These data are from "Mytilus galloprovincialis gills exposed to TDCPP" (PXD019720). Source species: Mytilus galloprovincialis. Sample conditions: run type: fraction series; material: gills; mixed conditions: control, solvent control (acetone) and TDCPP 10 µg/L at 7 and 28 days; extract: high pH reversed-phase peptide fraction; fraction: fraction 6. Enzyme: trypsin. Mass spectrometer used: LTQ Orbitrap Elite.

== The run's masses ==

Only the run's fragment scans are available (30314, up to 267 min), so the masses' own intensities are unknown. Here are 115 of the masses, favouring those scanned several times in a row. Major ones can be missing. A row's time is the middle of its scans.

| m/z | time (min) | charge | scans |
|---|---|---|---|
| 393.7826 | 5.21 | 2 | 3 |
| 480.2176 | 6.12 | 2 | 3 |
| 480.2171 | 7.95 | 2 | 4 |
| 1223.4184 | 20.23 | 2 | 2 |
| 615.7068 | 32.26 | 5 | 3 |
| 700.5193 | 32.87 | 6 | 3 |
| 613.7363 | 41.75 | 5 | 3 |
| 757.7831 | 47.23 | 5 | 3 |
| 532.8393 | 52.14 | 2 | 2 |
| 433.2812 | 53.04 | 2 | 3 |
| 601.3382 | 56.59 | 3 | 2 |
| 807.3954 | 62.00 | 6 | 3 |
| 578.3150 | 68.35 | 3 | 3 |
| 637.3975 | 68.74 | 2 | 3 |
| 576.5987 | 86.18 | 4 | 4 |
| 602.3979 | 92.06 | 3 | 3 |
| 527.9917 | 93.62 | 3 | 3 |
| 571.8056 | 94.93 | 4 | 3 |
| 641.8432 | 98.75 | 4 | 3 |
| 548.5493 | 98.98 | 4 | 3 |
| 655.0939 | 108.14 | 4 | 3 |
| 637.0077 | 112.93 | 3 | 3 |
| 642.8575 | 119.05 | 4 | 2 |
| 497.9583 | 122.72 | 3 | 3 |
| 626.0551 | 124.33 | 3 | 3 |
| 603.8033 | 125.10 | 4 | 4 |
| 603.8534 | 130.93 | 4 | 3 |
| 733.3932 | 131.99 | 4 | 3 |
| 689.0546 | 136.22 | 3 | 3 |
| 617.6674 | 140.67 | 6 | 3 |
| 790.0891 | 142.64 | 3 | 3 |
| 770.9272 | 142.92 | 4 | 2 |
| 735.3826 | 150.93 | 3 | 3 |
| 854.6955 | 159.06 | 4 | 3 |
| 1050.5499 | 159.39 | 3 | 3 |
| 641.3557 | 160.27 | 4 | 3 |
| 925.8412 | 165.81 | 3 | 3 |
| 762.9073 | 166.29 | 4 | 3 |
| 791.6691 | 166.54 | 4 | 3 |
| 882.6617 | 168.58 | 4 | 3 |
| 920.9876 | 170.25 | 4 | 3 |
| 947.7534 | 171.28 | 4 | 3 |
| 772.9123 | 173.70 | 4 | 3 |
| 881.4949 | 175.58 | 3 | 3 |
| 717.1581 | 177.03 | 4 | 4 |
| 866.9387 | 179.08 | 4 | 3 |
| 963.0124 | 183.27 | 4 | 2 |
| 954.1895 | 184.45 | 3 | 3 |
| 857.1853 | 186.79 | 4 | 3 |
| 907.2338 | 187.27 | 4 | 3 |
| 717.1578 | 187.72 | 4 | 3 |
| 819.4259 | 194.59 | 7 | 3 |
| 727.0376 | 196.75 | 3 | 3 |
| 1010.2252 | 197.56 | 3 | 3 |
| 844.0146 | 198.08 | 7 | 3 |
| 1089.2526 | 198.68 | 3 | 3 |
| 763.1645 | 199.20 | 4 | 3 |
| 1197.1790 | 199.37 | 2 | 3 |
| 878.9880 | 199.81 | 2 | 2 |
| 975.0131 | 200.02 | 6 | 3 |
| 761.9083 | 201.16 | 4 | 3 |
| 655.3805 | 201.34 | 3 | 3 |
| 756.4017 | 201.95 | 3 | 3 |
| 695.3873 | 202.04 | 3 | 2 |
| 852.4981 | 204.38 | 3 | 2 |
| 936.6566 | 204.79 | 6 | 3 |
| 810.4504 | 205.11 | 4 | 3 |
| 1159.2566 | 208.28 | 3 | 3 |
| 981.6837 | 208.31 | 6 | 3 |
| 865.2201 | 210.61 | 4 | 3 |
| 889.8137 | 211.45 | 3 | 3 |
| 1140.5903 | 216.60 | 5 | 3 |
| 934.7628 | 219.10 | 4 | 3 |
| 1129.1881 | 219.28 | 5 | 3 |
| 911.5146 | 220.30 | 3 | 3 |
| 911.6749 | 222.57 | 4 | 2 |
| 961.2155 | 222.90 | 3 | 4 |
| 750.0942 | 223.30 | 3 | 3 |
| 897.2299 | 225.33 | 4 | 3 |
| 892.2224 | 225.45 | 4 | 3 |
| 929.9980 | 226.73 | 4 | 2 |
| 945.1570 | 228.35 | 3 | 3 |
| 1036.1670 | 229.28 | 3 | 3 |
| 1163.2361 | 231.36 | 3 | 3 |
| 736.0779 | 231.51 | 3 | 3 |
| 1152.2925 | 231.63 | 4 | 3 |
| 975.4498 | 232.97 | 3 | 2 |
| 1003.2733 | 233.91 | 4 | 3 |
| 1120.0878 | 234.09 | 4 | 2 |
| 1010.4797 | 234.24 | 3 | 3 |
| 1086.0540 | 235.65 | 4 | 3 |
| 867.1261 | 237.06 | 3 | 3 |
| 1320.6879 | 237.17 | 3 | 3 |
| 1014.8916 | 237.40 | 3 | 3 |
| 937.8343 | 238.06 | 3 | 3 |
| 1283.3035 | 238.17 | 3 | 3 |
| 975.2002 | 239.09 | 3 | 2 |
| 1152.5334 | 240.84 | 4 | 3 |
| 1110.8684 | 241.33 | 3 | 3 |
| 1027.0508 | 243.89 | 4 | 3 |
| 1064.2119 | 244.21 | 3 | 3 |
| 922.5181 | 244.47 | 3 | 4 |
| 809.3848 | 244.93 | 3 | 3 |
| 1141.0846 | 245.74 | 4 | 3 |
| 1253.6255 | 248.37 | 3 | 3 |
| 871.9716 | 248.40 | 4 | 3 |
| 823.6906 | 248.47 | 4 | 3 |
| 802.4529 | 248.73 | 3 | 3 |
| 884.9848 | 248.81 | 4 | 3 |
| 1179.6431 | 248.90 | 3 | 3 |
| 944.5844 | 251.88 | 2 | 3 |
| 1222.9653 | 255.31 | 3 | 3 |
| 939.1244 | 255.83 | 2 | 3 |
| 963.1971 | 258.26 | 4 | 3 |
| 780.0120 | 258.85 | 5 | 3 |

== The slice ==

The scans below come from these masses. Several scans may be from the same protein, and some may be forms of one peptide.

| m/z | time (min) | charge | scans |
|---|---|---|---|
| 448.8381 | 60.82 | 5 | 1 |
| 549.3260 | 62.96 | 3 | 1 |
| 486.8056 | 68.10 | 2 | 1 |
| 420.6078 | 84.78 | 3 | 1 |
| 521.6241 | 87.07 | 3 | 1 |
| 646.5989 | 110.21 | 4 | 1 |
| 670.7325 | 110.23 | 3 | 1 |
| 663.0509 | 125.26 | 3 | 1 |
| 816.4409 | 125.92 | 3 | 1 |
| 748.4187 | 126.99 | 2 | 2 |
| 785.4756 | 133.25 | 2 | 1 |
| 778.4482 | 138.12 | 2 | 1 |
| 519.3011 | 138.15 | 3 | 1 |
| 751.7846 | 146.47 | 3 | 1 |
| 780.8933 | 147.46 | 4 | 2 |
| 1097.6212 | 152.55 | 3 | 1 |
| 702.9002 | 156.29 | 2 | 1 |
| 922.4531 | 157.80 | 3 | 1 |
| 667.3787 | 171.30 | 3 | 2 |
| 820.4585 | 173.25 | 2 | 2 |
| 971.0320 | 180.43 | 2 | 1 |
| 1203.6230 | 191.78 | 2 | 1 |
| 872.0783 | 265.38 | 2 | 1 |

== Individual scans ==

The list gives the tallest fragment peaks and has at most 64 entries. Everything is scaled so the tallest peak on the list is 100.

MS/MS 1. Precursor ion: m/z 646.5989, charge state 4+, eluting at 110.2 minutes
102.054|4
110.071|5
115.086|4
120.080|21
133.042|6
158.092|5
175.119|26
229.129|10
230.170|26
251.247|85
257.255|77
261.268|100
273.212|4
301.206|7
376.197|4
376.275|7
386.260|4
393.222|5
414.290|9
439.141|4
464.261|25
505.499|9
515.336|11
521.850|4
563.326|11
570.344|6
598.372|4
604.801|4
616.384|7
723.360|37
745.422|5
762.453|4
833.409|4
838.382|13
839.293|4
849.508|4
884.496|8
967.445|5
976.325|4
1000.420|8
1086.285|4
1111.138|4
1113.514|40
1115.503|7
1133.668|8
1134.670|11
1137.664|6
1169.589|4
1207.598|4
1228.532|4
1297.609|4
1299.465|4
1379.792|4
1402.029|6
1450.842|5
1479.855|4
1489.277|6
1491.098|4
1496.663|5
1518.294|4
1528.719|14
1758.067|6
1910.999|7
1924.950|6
Fragment matches: 175.119 y1, 393.222 y3, 464.261 y4, 563.326 y5, 723.360 y6, 838.382 y7, 1113.514 y9, 1228.532 y10, 301.206 b1, 414.290 b2, 515.336 b3, 616.384 b4, 745.422 b5, 158.092 y1-NH3, 229.129 y2-NH3, 376.197 y3-NH3, 833.409 y12-NH3²⁺, 598.372 b4-H2O, 884.496 b6-NH3, 273.212 a1, 570.344 internal-PK(tmt)D, 102.054 immonium E, 120.080 immonium F, 133.042 immonium C(cam), 230.170 cleaved tag
Candidates:
* (tmt)-ALTTERPK(tmt)DFQDC(cam)VAFAR, 0.99
Protein: E1 ubiquitin-activating enzyme (MGAL_10B049942, A0A8B6GA99)

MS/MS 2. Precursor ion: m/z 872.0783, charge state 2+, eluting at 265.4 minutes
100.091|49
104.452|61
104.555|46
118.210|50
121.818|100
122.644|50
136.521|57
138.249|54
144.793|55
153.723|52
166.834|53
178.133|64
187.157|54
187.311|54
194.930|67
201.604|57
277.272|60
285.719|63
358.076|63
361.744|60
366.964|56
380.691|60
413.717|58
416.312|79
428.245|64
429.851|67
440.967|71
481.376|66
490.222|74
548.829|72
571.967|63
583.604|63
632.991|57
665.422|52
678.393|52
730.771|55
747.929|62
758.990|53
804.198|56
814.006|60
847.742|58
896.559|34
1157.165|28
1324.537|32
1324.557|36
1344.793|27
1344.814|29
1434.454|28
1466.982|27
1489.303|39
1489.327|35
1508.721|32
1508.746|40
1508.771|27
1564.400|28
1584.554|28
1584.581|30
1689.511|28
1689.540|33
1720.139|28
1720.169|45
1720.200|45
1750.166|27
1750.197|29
Fragment matches: no assignments
Candidates: no confident match

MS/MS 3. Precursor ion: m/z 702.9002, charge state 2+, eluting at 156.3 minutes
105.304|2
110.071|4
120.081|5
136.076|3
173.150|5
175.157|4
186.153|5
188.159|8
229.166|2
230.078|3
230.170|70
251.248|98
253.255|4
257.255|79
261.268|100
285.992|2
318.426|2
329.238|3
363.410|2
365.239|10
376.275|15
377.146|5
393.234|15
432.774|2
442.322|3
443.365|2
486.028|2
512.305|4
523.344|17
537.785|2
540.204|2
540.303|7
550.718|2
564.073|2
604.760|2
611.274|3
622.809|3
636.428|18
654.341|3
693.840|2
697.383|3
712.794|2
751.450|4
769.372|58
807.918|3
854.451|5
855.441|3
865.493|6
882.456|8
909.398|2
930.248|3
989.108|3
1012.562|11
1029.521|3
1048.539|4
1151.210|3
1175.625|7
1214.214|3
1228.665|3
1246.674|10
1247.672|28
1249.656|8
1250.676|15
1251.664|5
Fragment matches: 376.275 y1, 523.344 y2, 636.428 y3, 751.450 y4, 865.493 y5, 1012.562 y6, 393.234 b1, 540.303 b2, 654.341 b3, 769.372 b4, 882.456 b5, 1029.521 b6, 365.239 a1, 512.305 a2, 377.146 internal-FND, 120.081 immonium F, 136.076 immonium Y, 230.170 cleaved tag
Candidates:
* (tmt)-YFNDIFK(tmt), 0.99
Protein: Receptor-interacting serine/threonine-protein kinase 1 (MGAL_10B040088, A0A8B6D6Q9)

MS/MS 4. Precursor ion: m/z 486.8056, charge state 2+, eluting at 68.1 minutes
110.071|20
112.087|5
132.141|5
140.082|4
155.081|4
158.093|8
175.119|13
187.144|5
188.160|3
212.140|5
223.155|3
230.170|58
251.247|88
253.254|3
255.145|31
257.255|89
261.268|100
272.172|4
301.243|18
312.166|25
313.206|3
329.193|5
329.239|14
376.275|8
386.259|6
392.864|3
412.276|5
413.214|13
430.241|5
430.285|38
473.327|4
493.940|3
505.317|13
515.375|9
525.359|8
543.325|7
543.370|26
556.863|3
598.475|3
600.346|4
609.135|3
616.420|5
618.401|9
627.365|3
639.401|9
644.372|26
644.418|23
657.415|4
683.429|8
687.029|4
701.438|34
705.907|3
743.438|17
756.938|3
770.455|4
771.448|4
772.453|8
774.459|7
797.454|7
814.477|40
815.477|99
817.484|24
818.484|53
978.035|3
Fragment matches: 175.119 y1, 272.172 y2, 329.193 y3, 430.241 y4, 543.325 y5, 644.372 y6, 329.239 b1, 430.285 b2, 543.370 b3, 644.418 b4, 701.438 b5, 158.093 y1-NH3, 255.145 y2-NH3, 312.166 y3-NH3, 413.214 y4-NH3, 412.276 b2-H2O, 525.359 b3-H2O, 683.429 b5-H2O, 301.243 a1, 515.375 a3, 616.420 a4, 112.087 immonium R-NH3, 230.170 cleaved tag
Candidates:
* (tmt)-VTITGPR, 0.95
Protein: Large ribosomal subunit protein uL6 (MGAL_10B005528, A0A8B6D5A0)

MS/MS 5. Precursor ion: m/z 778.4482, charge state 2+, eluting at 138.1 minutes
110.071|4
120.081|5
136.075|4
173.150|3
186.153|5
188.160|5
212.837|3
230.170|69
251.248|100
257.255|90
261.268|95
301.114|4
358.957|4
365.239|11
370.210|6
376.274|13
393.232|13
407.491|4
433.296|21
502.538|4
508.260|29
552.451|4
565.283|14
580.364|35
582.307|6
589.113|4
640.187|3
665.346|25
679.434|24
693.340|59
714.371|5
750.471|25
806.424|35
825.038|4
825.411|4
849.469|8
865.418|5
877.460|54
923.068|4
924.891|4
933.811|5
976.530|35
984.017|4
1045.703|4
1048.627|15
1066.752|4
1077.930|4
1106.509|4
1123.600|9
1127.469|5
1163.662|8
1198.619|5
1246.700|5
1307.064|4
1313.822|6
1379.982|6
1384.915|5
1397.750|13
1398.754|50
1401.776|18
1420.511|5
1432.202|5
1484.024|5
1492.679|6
Fragment matches: 376.274 y1, 433.296 y2, 580.364 y3, 679.434 y4, 750.471 y5, 1048.627 y8, 1163.662 y9, 393.232 b1, 508.260 b2, 565.283 b3, 693.340 b4, 806.424 b5, 877.460 b6, 976.530 b7, 1123.600 b8, 365.239 a1, 665.346 a4, 849.469 a6, 301.114 internal-DGQ, 370.210 internal-GQIA, 120.081 immonium F, 136.075 immonium Y, 230.170 cleaved tag
Candidates:
* (tmt)-YDGQIAVFGK(tmt), 0.99
Protein: E1 ubiquitin-activating enzyme (MGAL_10B049942, A0A8B6GA99)

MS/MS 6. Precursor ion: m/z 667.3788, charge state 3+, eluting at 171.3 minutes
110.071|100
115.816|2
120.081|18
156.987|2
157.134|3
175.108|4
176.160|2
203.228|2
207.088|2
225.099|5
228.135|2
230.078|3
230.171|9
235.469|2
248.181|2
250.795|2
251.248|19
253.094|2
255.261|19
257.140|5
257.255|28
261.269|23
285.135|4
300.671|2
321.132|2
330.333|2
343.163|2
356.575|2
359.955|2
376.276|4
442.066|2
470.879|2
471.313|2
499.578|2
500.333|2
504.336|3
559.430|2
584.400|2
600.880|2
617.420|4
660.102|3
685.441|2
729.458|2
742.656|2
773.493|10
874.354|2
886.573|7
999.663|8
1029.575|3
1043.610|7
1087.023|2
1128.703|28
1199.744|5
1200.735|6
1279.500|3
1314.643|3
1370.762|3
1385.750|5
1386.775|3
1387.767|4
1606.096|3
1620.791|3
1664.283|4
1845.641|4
Fragment matches: 175.108 y2, 773.493 b3, 886.573 b4, 999.663 b5, 500.333 b5²⁺, 1128.703 b6, 1199.744 b7, 559.430 a1, 225.099 internal-DH-CO, 228.135 internal-IN, 230.078 internal-ND, 253.094 internal-DH, 257.140 internal-HF-CO, 285.135 internal-HF, 343.163 internal-IND, 110.071 immonium H, 120.081 immonium F, 230.171 cleaved tag
Candidates:
* (tmt)-K(tmt)ADLIEAINDHFGV, 0.90
Protein: DNA helicase (MGAL_10B081820, A0A8B6G8E2)

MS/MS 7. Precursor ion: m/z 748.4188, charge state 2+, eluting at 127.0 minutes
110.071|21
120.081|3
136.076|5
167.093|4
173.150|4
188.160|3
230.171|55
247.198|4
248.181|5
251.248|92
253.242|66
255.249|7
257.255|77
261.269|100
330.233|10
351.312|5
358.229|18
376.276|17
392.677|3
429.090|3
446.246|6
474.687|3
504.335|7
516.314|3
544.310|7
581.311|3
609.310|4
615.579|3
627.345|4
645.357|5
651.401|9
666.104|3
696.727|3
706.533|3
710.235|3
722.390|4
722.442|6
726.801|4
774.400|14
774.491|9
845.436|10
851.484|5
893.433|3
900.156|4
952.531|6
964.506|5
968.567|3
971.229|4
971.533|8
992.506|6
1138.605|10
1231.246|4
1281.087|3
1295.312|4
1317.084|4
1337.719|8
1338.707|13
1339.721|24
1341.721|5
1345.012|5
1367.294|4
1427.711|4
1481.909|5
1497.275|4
Fragment matches: 376.276 y1, 504.335 y2, 651.401 y3, 722.442 y4, 851.484 y5, 952.531 y6, 1138.605 y7, 358.229 b1, 544.310 b2, 645.357 b3, 774.400 b4, 845.436 b5, 992.506 b6, 627.345 b3-H2O, 330.233 a1, 516.314 a2, 964.506 a6, 120.081 immonium F, 230.171 cleaved tag
Candidates:
* (tmt)-QWTEAFQK(tmt), 0.99
Protein: Receptor-interacting serine/threonine-protein kinase 1 (MGAL_10B040088, A0A8B6D6Q9)

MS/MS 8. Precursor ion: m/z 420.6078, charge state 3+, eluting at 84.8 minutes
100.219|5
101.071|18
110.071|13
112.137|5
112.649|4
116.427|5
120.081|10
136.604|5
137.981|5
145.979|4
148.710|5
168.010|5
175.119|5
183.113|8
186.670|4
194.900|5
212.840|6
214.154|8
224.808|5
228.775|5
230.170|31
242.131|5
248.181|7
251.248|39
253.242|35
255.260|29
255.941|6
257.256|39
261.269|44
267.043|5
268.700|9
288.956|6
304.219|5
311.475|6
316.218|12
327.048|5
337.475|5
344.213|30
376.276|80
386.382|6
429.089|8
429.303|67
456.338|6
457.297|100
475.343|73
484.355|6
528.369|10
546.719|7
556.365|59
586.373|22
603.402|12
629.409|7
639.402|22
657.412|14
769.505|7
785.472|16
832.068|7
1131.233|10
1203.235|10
Fragment matches: 376.276 y1, 475.343 y2, 603.402 y3, 344.213 b2, 457.297 b3, 556.365 b4, 657.412 b5, 785.472 b6, 586.373 y3-NH3, 639.402 b5-H2O, 316.218 a2, 429.303 a3, 528.369 a4, 101.071 immonium Q, 230.170 cleaved tag
Candidates:
* (tmt)-GGIVTQVK(tmt), 0.99
Protein: E1 ubiquitin-activating enzyme (MGAL_10B049942, A0A8B6GA99)

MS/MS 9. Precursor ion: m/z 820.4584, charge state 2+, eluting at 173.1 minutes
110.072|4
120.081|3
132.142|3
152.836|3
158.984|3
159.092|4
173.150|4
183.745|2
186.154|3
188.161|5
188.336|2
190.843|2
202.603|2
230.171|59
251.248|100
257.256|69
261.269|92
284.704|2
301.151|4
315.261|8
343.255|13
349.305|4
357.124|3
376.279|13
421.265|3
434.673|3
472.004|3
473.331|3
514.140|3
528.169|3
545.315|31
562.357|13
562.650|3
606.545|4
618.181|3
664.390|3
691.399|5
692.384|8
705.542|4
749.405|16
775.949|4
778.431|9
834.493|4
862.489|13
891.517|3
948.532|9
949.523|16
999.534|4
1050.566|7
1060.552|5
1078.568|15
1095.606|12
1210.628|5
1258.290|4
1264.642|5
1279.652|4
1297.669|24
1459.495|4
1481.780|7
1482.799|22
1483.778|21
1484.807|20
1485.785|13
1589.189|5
Fragment matches: 376.279 y1, 562.357 y2, 691.399 y3, 778.431 y4, 891.517 y5, 948.532 y6, 1095.606 y7, 1210.628 y8, 1297.669 y9, 343.255 b1, 545.315 b3, 692.384 b4, 749.405 b5, 862.489 b6, 949.523 b7, 1078.568 b8, 1264.642 b9, 1279.652 y9-H2O, 1060.552 b8-H2O, 315.261 a1, 664.390 a4, 834.493 a6, 1050.566 a8, 120.081 immonium F, 159.092 immonium W, 230.171 cleaved tag
Candidates:
* (tmt)-ISDFGLSEWK(tmt), 0.99
Protein: Receptor-interacting serine/threonine-protein kinase 1 (MGAL_10B040088, A0A8B6D6Q9)

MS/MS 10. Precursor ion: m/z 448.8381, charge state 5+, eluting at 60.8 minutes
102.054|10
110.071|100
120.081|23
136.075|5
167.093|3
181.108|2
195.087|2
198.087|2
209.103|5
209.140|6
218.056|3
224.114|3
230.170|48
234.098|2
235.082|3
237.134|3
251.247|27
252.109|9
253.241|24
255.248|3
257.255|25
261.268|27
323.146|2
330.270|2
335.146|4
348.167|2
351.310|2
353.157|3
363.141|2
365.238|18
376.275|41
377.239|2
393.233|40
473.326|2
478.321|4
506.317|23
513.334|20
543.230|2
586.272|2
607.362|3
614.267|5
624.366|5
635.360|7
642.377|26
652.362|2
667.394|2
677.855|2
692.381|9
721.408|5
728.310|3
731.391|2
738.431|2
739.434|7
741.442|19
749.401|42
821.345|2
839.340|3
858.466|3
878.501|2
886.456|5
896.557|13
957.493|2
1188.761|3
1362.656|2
Fragment matches: 376.275 y1, 513.334 y2, 642.377 y3, 741.442 y4, 878.501 y5, 677.855 y10²⁺, 393.233 b1, 506.317 b2, 635.360 b3, 692.381 b4, 749.401 b5, 886.456 b6, 957.493 b7, 1362.656 b11, 624.366 y3-H2O, 731.391 b5-H2O, 365.238 a1, 478.321 a2, 607.362 a3, 721.408 a5, 858.466 a6, 167.093 internal-GH-CO, 181.108 internal-HA-CO, 195.087 internal-GH, 209.103 internal-HA, 209.140 internal-HV-CO, 224.114 internal-NH-CO, 237.134 internal-HV, 252.109 internal-NH, 323.146 internal-GGHA, 353.157 internal-GHAS, 102.054 immonium E, 110.071 immonium H, 120.081 immonium F, 136.075 immonium Y, 230.170 cleaved tag
Candidates:
* (tmt)-YLEGGHASGFNHVEHK(tmt), 0.99
Protein: Advillin (MGAL_10B091153, A0A8B6C281)

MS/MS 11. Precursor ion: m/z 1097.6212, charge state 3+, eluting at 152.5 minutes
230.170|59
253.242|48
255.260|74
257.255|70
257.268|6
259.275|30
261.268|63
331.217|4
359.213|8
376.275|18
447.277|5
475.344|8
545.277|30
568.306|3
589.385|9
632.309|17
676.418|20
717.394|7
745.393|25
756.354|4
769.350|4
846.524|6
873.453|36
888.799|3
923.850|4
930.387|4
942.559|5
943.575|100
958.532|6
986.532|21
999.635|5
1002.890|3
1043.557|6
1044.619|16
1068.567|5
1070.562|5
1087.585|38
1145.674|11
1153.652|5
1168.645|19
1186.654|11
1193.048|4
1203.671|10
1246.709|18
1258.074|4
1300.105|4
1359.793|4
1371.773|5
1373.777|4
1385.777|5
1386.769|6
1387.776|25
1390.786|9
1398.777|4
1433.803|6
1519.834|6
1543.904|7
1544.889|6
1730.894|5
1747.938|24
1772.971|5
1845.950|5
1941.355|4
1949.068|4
Fragment matches: 376.275 y1, 475.344 y2, 589.385 y3, 676.418 y4, 846.524 y6, 943.575 y7, 1044.619 y8, 1145.674 y9, 1246.709 y10, 1519.834 y13, 1747.938 y15, 1373.777 y22²⁺, 359.213 b1, 545.277 b3, 632.309 b4, 745.393 b5, 873.453 b6, 986.532 b7, 1087.585 b8, 1186.654 b9, 1543.904 b10, 1730.894 y15-NH3, 1070.562 b8-NH3, 1168.645 b9-H2O, 331.217 a1, 717.394 a5, 568.306 internal-PGLSNV, 230.170 cleaved tag
Candidates:
* (tmt)-EADSLQLTVK(tmt)PMSSVTTTPGLSNVK(tmt), 0.99
Protein: Uncharacterized protein (MGAL_10B030373, A0A8B6DR16)

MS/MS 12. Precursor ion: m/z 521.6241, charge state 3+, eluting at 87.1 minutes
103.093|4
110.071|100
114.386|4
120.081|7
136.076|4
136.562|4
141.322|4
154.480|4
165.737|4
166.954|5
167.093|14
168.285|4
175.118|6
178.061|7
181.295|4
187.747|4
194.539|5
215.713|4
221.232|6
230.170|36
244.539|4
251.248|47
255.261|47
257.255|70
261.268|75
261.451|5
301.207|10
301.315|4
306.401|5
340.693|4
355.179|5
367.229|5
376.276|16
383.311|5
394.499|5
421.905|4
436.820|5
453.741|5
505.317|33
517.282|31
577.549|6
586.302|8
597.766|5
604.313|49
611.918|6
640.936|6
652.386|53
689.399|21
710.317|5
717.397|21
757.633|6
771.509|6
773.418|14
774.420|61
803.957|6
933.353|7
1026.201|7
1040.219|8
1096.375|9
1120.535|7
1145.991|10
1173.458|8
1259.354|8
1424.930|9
Fragment matches: 376.276 y1, 505.317 y2, 652.386 y3, 301.207 b1, 517.282 b3, 604.313 b4, 717.397 b5, 774.420 b6, 586.302 b4-H2O, 689.399 a5, 110.071 immonium H, 120.081 immonium F, 230.170 cleaved tag
Candidates:
* (tmt)-ATDSLGHFEK(tmt), 0.99
Protein: a variant or close relative of Arachidonate 5-lipoxygenase (MGAL_10B037563, A0A8B6EVT8)

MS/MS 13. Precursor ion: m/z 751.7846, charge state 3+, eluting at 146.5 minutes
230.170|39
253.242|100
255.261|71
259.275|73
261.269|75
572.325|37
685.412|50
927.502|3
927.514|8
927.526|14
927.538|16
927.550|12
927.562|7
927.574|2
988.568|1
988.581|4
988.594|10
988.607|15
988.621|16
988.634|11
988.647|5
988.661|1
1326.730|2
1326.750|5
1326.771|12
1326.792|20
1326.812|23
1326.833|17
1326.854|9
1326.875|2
Fragment matches: 988.621 y6, 1326.812 y9, 572.325 b3, 685.412 b4, 927.538 b6, 230.170 cleaved tag
Candidates:
* (tmt)-VNELIEPQLPVK(tmt)YPR, 0.90
Protein: Amidase (MGAL_10B081783, A0A8B6FM78)

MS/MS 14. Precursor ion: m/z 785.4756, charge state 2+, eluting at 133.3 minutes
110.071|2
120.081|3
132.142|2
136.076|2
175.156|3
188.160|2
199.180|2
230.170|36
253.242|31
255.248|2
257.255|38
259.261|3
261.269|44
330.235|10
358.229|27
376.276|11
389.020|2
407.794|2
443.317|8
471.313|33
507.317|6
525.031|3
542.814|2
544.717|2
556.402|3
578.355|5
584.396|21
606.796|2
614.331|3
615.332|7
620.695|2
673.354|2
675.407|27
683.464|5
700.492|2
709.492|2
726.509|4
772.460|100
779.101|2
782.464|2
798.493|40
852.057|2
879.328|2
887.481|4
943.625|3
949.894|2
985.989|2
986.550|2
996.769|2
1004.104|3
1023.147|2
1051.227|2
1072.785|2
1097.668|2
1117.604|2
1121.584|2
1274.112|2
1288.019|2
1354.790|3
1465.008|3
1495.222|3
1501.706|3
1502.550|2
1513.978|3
Fragment matches: 376.276 y1, 507.317 y2, 578.355 y3, 675.407 y4, 772.460 y5, 887.481 y6, 986.550 y7, 358.229 b1, 471.313 b2, 584.396 b3, 683.464 b4, 798.493 b5, 330.235 a1, 443.317 a2, 556.402 a3, 230.170 cleaved tag
Candidates:
* (tmt)-QLIVDPPAMK(tmt), 0.99
Protein: Arachidonate 5-lipoxygenase (MGAL_10B037563, A0A8B6EVT8)

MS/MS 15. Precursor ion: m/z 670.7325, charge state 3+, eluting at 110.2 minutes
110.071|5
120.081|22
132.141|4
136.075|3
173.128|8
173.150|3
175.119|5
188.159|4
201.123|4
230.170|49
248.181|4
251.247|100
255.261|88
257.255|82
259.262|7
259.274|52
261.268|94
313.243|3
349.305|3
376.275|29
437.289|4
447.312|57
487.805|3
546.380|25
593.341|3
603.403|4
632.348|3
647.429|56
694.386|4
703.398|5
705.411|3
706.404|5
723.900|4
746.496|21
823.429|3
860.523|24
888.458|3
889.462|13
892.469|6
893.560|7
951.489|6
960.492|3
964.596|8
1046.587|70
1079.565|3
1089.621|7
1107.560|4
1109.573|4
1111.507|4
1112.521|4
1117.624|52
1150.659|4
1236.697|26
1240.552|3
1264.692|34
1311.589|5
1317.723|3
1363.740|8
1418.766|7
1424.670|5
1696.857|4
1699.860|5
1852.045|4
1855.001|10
Fragment matches: 376.275 y1, 447.312 y2, 546.380 y3, 647.429 y4, 746.496 y5, 893.560 y6, 964.596 y7, 1150.659 y9, 860.523 b4, 1046.587 b6, 1117.624 b7, 1264.692 b8, 723.900 b10-H2O²⁺, 1089.621 a7, 1236.697 a8, 120.081 immonium F, 230.170 cleaved tag
Candidates:
* (tmt)-SK(tmt)ADADAFVTVAK(tmt), 0.99
Protein: E1 ubiquitin-activating enzyme (MGAL_10B049942, A0A8B6GA99)

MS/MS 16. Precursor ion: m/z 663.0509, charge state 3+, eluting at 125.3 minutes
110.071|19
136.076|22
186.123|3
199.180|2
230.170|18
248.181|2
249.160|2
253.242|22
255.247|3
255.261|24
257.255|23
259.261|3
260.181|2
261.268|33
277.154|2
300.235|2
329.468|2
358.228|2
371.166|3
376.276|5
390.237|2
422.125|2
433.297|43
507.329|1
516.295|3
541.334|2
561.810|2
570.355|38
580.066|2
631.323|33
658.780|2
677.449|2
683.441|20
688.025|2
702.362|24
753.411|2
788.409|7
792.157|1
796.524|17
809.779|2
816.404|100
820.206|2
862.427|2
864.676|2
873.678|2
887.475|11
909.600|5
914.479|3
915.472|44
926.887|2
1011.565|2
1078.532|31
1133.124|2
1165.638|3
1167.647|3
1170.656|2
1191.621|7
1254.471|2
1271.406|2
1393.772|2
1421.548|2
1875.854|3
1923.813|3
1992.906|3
Fragment matches: 376.276 y1, 433.297 y2, 570.355 y3, 683.441 y4, 796.524 y5, 909.600 y6, 358.228 b2, 516.295 b4, 631.323 b5, 702.362 b6, 816.404 b7, 915.472 b8, 1078.532 b9, 1191.621 b10, 788.409 a7, 887.475 a8, 249.160 internal-YI-CO, 277.154 internal-YI, 390.237 internal-YII, 110.071 immonium H, 136.076 immonium Y, 230.170 cleaved tag
Candidates:
* (tmt)-GAGTDANVYIILHGK(tmt), 0.99
Protein: Arachidonate 5-lipoxygenase (MGAL_10B037563, A0A8B6EVT8)

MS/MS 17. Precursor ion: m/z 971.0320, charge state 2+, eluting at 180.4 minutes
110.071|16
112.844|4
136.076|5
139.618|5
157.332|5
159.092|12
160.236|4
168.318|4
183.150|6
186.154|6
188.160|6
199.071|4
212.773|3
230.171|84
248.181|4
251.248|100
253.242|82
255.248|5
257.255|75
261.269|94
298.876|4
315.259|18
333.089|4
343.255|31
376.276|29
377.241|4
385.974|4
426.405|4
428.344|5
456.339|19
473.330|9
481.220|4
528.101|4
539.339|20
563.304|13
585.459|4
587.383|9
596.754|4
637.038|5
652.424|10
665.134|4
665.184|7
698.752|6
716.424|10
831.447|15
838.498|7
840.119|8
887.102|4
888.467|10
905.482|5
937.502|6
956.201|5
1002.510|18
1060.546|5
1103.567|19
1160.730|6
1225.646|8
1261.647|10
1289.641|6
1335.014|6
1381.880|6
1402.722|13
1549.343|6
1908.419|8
Fragment matches: 376.276 y1, 539.339 y2, 652.424 y3, 838.498 y4, 1225.646 y8, 343.255 b1, 456.339 b2, 587.383 b3, 716.424 b4, 831.447 b5, 888.467 b6, 1002.510 b7, 1103.567 b8, 1289.641 b9, 1402.722 b10, 315.259 a1, 428.344 a2, 1261.647 a9, 136.076 immonium Y, 159.092 immonium W, 230.171 cleaved tag
Candidates:
* (tmt)-LLMEDGNTWLYK(tmt), 0.99
Protein: 26S proteasome non-ATPase regulatory subunit 2 (MGAL_10B074769, A0A8B6HPY9)

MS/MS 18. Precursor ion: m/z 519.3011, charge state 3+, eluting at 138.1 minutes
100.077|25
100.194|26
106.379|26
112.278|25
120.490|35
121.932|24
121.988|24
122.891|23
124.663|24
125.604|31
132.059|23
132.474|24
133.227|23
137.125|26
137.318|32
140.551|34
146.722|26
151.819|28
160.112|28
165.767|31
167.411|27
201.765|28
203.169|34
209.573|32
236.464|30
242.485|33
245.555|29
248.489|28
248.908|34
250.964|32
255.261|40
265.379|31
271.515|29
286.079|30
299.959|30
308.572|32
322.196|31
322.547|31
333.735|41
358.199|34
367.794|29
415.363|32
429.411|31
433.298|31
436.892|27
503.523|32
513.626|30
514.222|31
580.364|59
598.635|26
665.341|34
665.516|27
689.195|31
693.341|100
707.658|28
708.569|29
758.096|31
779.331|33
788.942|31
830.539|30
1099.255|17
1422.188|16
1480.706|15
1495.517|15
The same neutral mass as scan 5, in a different charge state and at about the same time. The peaks in common include scan 5's b4, y2 and y3.
Fragment matches: 433.298 y2, 580.364 y3, 693.341 b4, 665.341 a4, 513.626 prec-NH3³⁺
Candidates:
* (tmt)-YDGQIAVFGK(tmt), 0.90
Protein: E1 ubiquitin-activating enzyme (MGAL_10B049942, A0A8B6GA99)

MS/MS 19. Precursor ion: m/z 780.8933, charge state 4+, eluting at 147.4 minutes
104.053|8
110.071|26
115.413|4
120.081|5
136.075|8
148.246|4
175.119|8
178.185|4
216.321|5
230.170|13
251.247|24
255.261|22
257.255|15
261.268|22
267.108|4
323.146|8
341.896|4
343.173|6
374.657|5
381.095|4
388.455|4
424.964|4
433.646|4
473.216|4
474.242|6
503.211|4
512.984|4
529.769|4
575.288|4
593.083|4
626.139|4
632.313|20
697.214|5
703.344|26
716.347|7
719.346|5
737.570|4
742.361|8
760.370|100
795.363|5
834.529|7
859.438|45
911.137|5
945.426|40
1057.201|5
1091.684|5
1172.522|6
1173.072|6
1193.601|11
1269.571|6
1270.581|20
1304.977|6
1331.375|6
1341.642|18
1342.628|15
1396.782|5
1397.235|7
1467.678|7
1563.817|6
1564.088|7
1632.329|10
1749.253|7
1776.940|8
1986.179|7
Fragment matches: 175.119 y1, 474.242 y4, 575.288 y5, 632.313 y6, 703.344 y7, 760.370 y8, 859.438 y9, 716.347 b4, 945.426 b6, 473.216 b6²⁺, 1270.581 b9, 1341.642 b10, 343.173 y3-NH3, 742.361 y8-H2O, 323.146 internal-AHN, 104.053 immonium M, 110.071 immonium H, 120.081 immonium F, 230.170 cleaved tag
Candidates:
* (tmt)-FSHDNDPEVAHNAILAMGLVGAGTNNAR, 0.90
Protein: 26S proteasome non-ATPase regulatory subunit 2 (MGAL_10B074769, A0A8B6HPY9)

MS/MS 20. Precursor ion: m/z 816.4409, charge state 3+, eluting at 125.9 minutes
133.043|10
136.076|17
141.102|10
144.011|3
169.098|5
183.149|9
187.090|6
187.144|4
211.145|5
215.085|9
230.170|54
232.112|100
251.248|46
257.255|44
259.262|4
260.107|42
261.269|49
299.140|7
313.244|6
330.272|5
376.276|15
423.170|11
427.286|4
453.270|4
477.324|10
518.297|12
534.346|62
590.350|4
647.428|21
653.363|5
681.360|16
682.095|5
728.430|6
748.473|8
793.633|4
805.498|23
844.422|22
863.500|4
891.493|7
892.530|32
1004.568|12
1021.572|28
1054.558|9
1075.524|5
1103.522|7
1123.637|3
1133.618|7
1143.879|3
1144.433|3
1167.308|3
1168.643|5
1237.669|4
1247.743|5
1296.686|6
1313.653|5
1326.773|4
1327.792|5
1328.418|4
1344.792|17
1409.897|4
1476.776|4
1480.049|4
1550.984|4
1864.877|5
Fragment matches: 376.276 y1, 477.324 y2, 534.346 y3, 647.428 y4, 748.473 y5, 805.498 y6, 892.530 y7, 1021.572 y8, 1247.743 y10, 1344.792 y11, 260.107 b2, 423.170 b3, 1103.522 b6, 1313.653 b8, 1326.773 y11-H2O, 1004.568 y14-NH3²⁺, 133.043 a1, 232.112 a2, 1075.524 a6, 183.149 internal-PL-CO, 211.145 internal-PL, 453.270 internal-PLLE, 518.297 internal-C(cam)K(tmt), 681.360 internal-YC(cam)K(tmt), 728.430 internal-C(cam)K(tmt)PL, 844.422 internal-YYC(cam)K(tmt), 136.076 immonium Y, 230.170 cleaved tag
Candidates:
* C(cam)VYYC(cam)K(tmt)PLLESGTLGTK(tmt), 0.99
Protein: E1 ubiquitin-activating enzyme (MGAL_10B049942, A0A8B6GA99)

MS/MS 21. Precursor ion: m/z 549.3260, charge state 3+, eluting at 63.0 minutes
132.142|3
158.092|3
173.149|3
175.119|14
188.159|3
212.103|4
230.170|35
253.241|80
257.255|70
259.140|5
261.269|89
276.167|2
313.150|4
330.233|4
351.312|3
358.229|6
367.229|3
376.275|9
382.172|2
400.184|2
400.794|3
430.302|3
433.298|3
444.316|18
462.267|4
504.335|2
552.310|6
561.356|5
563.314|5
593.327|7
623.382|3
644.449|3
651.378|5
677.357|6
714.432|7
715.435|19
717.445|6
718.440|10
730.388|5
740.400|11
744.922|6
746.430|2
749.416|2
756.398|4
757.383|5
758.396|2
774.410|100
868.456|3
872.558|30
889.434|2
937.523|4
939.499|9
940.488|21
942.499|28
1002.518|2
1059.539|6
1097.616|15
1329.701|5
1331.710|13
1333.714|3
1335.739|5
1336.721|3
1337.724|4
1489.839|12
Fragment matches: 175.119 y1, 276.167 y2, 462.267 y4, 563.314 y5, 677.357 y6, 774.410 y7, 889.434 y8, 1002.518 y9, 1059.539 y10, 644.449 b2, 872.558 b4, 158.092 y1-NH3, 259.140 y2-NH3, 756.398 y7-H2O, 757.383 y7-NH3, 313.150 internal-PNT, 400.184 internal-PNTS, 230.170 cleaved tag
Candidates:
* (tmt)-K(tmt)GLDPNTSVTR, 0.99
Protein: Advillin (MGAL_10B091153, A0A8B6C281)

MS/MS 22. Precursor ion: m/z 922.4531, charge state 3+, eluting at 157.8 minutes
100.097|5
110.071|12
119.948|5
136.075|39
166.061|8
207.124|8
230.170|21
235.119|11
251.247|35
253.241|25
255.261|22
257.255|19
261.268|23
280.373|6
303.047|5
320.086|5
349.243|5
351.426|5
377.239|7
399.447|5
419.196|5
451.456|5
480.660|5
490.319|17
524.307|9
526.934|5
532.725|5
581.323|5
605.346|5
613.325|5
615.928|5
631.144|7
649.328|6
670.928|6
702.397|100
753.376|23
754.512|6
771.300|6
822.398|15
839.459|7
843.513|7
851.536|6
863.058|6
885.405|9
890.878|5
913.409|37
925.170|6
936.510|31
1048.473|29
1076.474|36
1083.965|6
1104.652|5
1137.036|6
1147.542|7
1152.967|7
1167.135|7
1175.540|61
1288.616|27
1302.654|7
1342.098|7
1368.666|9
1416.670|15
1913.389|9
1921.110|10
Fragment matches: 490.319 y2, 605.346 y3, 702.397 y4, 839.459 y5, 936.510 y6, 377.239 b1, 524.307 b2, 581.323 b3, 753.376 b5, 913.409 b6, 1076.474 b7, 1175.540 b8, 1288.616 b9, 1416.670 b10, 349.243 a1, 1048.473 a7, 1147.542 a8, 207.124 internal-PH-CO, 235.119 internal-PH, 110.071 immonium H, 136.075 immonium Y, 230.170 cleaved tag
Candidates:
* (tmt)-FFGGDC(cam)YVIQYSYPHPDNK(tmt), 0.99
Protein: Advillin (MGAL_10B091153, A0A8B6C281)

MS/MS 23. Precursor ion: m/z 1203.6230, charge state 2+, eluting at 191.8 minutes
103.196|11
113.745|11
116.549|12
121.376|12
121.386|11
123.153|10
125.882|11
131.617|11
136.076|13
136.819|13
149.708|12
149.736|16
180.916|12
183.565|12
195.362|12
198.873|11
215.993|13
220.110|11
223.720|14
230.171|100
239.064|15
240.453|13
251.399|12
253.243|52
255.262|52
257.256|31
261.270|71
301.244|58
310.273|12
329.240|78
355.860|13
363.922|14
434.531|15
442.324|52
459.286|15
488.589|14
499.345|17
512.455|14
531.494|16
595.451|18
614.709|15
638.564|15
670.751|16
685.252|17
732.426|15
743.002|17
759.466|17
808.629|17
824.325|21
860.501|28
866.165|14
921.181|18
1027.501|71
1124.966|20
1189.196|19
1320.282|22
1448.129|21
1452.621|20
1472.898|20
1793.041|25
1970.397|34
Fragment matches: 1027.501 y9, 329.240 b1, 442.324 b2, 499.345 b3, 759.466 b5, 860.501 b6, 301.244 a1, 136.076 immonium Y, 230.171 cleaved tag
Candidates:
* (tmt)-VLGPYTFSIGDTTGLSTYER, 0.90
Protein: E1 ubiquitin-activating enzyme (MGAL_10B049942, A0A8B6GA99)

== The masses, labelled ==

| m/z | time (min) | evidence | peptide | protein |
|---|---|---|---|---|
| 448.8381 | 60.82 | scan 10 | (tmt)-YLEGGHASGFNHVEHK(tmt) | Advillin (A0A8B6C281) |
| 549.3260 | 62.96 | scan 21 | (tmt)-K(tmt)GLDPNTSVTR | Advillin (A0A8B6C281) |
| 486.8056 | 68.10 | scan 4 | (tmt)-VTITGPR | Large ribosomal subunit protein uL6 (A0A8B6D5A0) |
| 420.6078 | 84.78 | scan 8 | (tmt)-GGIVTQVK(tmt) | E1 ubiquitin-activating enzyme (A0A8B6GA99) |
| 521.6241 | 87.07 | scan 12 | (tmt)-ATDSLGHFEK(tmt) | a variant or close relative of Arachidonate 5-lipoxygenase (A0A8B6EVT8) |
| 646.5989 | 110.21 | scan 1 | (tmt)-ALTTERPK(tmt)DFQDC(cam)VAFAR | E1 ubiquitin-activating enzyme (A0A8B6GA99) |
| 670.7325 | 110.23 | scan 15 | (tmt)-SK(tmt)ADADAFVTVAK(tmt) | E1 ubiquitin-activating enzyme (A0A8B6GA99) |
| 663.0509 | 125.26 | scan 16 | (tmt)-GAGTDANVYIILHGK(tmt) | Arachidonate 5-lipoxygenase (A0A8B6EVT8) |
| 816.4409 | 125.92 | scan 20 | C(cam)VYYC(cam)K(tmt)PLLESGTLGTK(tmt) | E1 ubiquitin-activating enzyme (A0A8B6GA99) |
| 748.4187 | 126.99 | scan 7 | (tmt)-QWTEAFQK(tmt) | Receptor-interacting serine/threonine-protein kinase 1 (A0A8B6D6Q9) |
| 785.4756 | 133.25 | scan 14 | (tmt)-QLIVDPPAMK(tmt) | Arachidonate 5-lipoxygenase (A0A8B6EVT8) |
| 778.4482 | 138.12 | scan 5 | (tmt)-YDGQIAVFGK(tmt) | E1 ubiquitin-activating enzyme (A0A8B6GA99) |
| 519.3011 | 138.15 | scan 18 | (tmt)-YDGQIAVFGK(tmt) | E1 ubiquitin-activating enzyme (A0A8B6GA99) |
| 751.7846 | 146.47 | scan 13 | (tmt)-VNELIEPQLPVK(tmt)YPR | Amidase (A0A8B6FM78) |
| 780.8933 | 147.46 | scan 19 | (tmt)-FSHDNDPEVAHNAILAMGLVGAGTNNAR | 26S proteasome non-ATPase regulatory subunit 2 (A0A8B6HPY9) |
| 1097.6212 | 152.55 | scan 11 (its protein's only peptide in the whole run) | (tmt)-EADSLQLTVK(tmt)PMSSVTTTPGLSNVK(tmt) | Uncharacterized protein (A0A8B6DR16) (rests on one peptide) |
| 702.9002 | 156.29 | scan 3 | (tmt)-YFNDIFK(tmt) | Receptor-interacting serine/threonine-protein kinase 1 (A0A8B6D6Q9) |
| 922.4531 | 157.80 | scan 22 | (tmt)-FFGGDC(cam)YVIQYSYPHPDNK(tmt) | Advillin (A0A8B6C281) |
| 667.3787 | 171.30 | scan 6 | (tmt)-K(tmt)ADLIEAINDHFGV | DNA helicase (A0A8B6G8E2) |
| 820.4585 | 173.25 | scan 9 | (tmt)-ISDFGLSEWK(tmt) | Receptor-interacting serine/threonine-protein kinase 1 (A0A8B6D6Q9) |
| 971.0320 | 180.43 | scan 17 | (tmt)-LLMEDGNTWLYK(tmt) | 26S proteasome non-ATPase regulatory subunit 2 (A0A8B6HPY9) |
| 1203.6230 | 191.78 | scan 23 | (tmt)-VLGPYTFSIGDTTGLSTYER | E1 ubiquitin-activating enzyme (A0A8B6GA99) |
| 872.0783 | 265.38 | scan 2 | unknown | - |

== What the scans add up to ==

- Scans 1, 5, 8, 15, 18, 20 and 23: 6 peptides of E1 ubiquitin-activating enzyme (MGAL_10B049942, A0A8B6GA99). These scans cover residues 249-276, 331-343, 431-440, 567-583 and 673-690 of its 1039 residues.
- Scans 3, 7 and 9: 3 peptides of Receptor-interacting serine/threonine-protein kinase 1 (MGAL_10B040088, A0A8B6D6Q9). These scans cover residues 157-166, 407-413 and 467-474 of its 1051 residues.
- Scans 10, 21 and 22: 3 peptides of Advillin (MGAL_10B091153, A0A8B6C281). These scans cover residues 121-136, 330-340 and 426-444 of its 794 residues.
- Scans 12, 14 and 16: 3 peptides of Arachidonate 5-lipoxygenase (MGAL_10B037563, A0A8B6EVT8) or of its close relatives.
- Scans 17 and 19: 2 peptides of 26S proteasome non-ATPase regulatory subunit 2 (MGAL_10B074769, A0A8B6HPY9). These scans cover residues 374-385 and 706-733 of its 901 residues.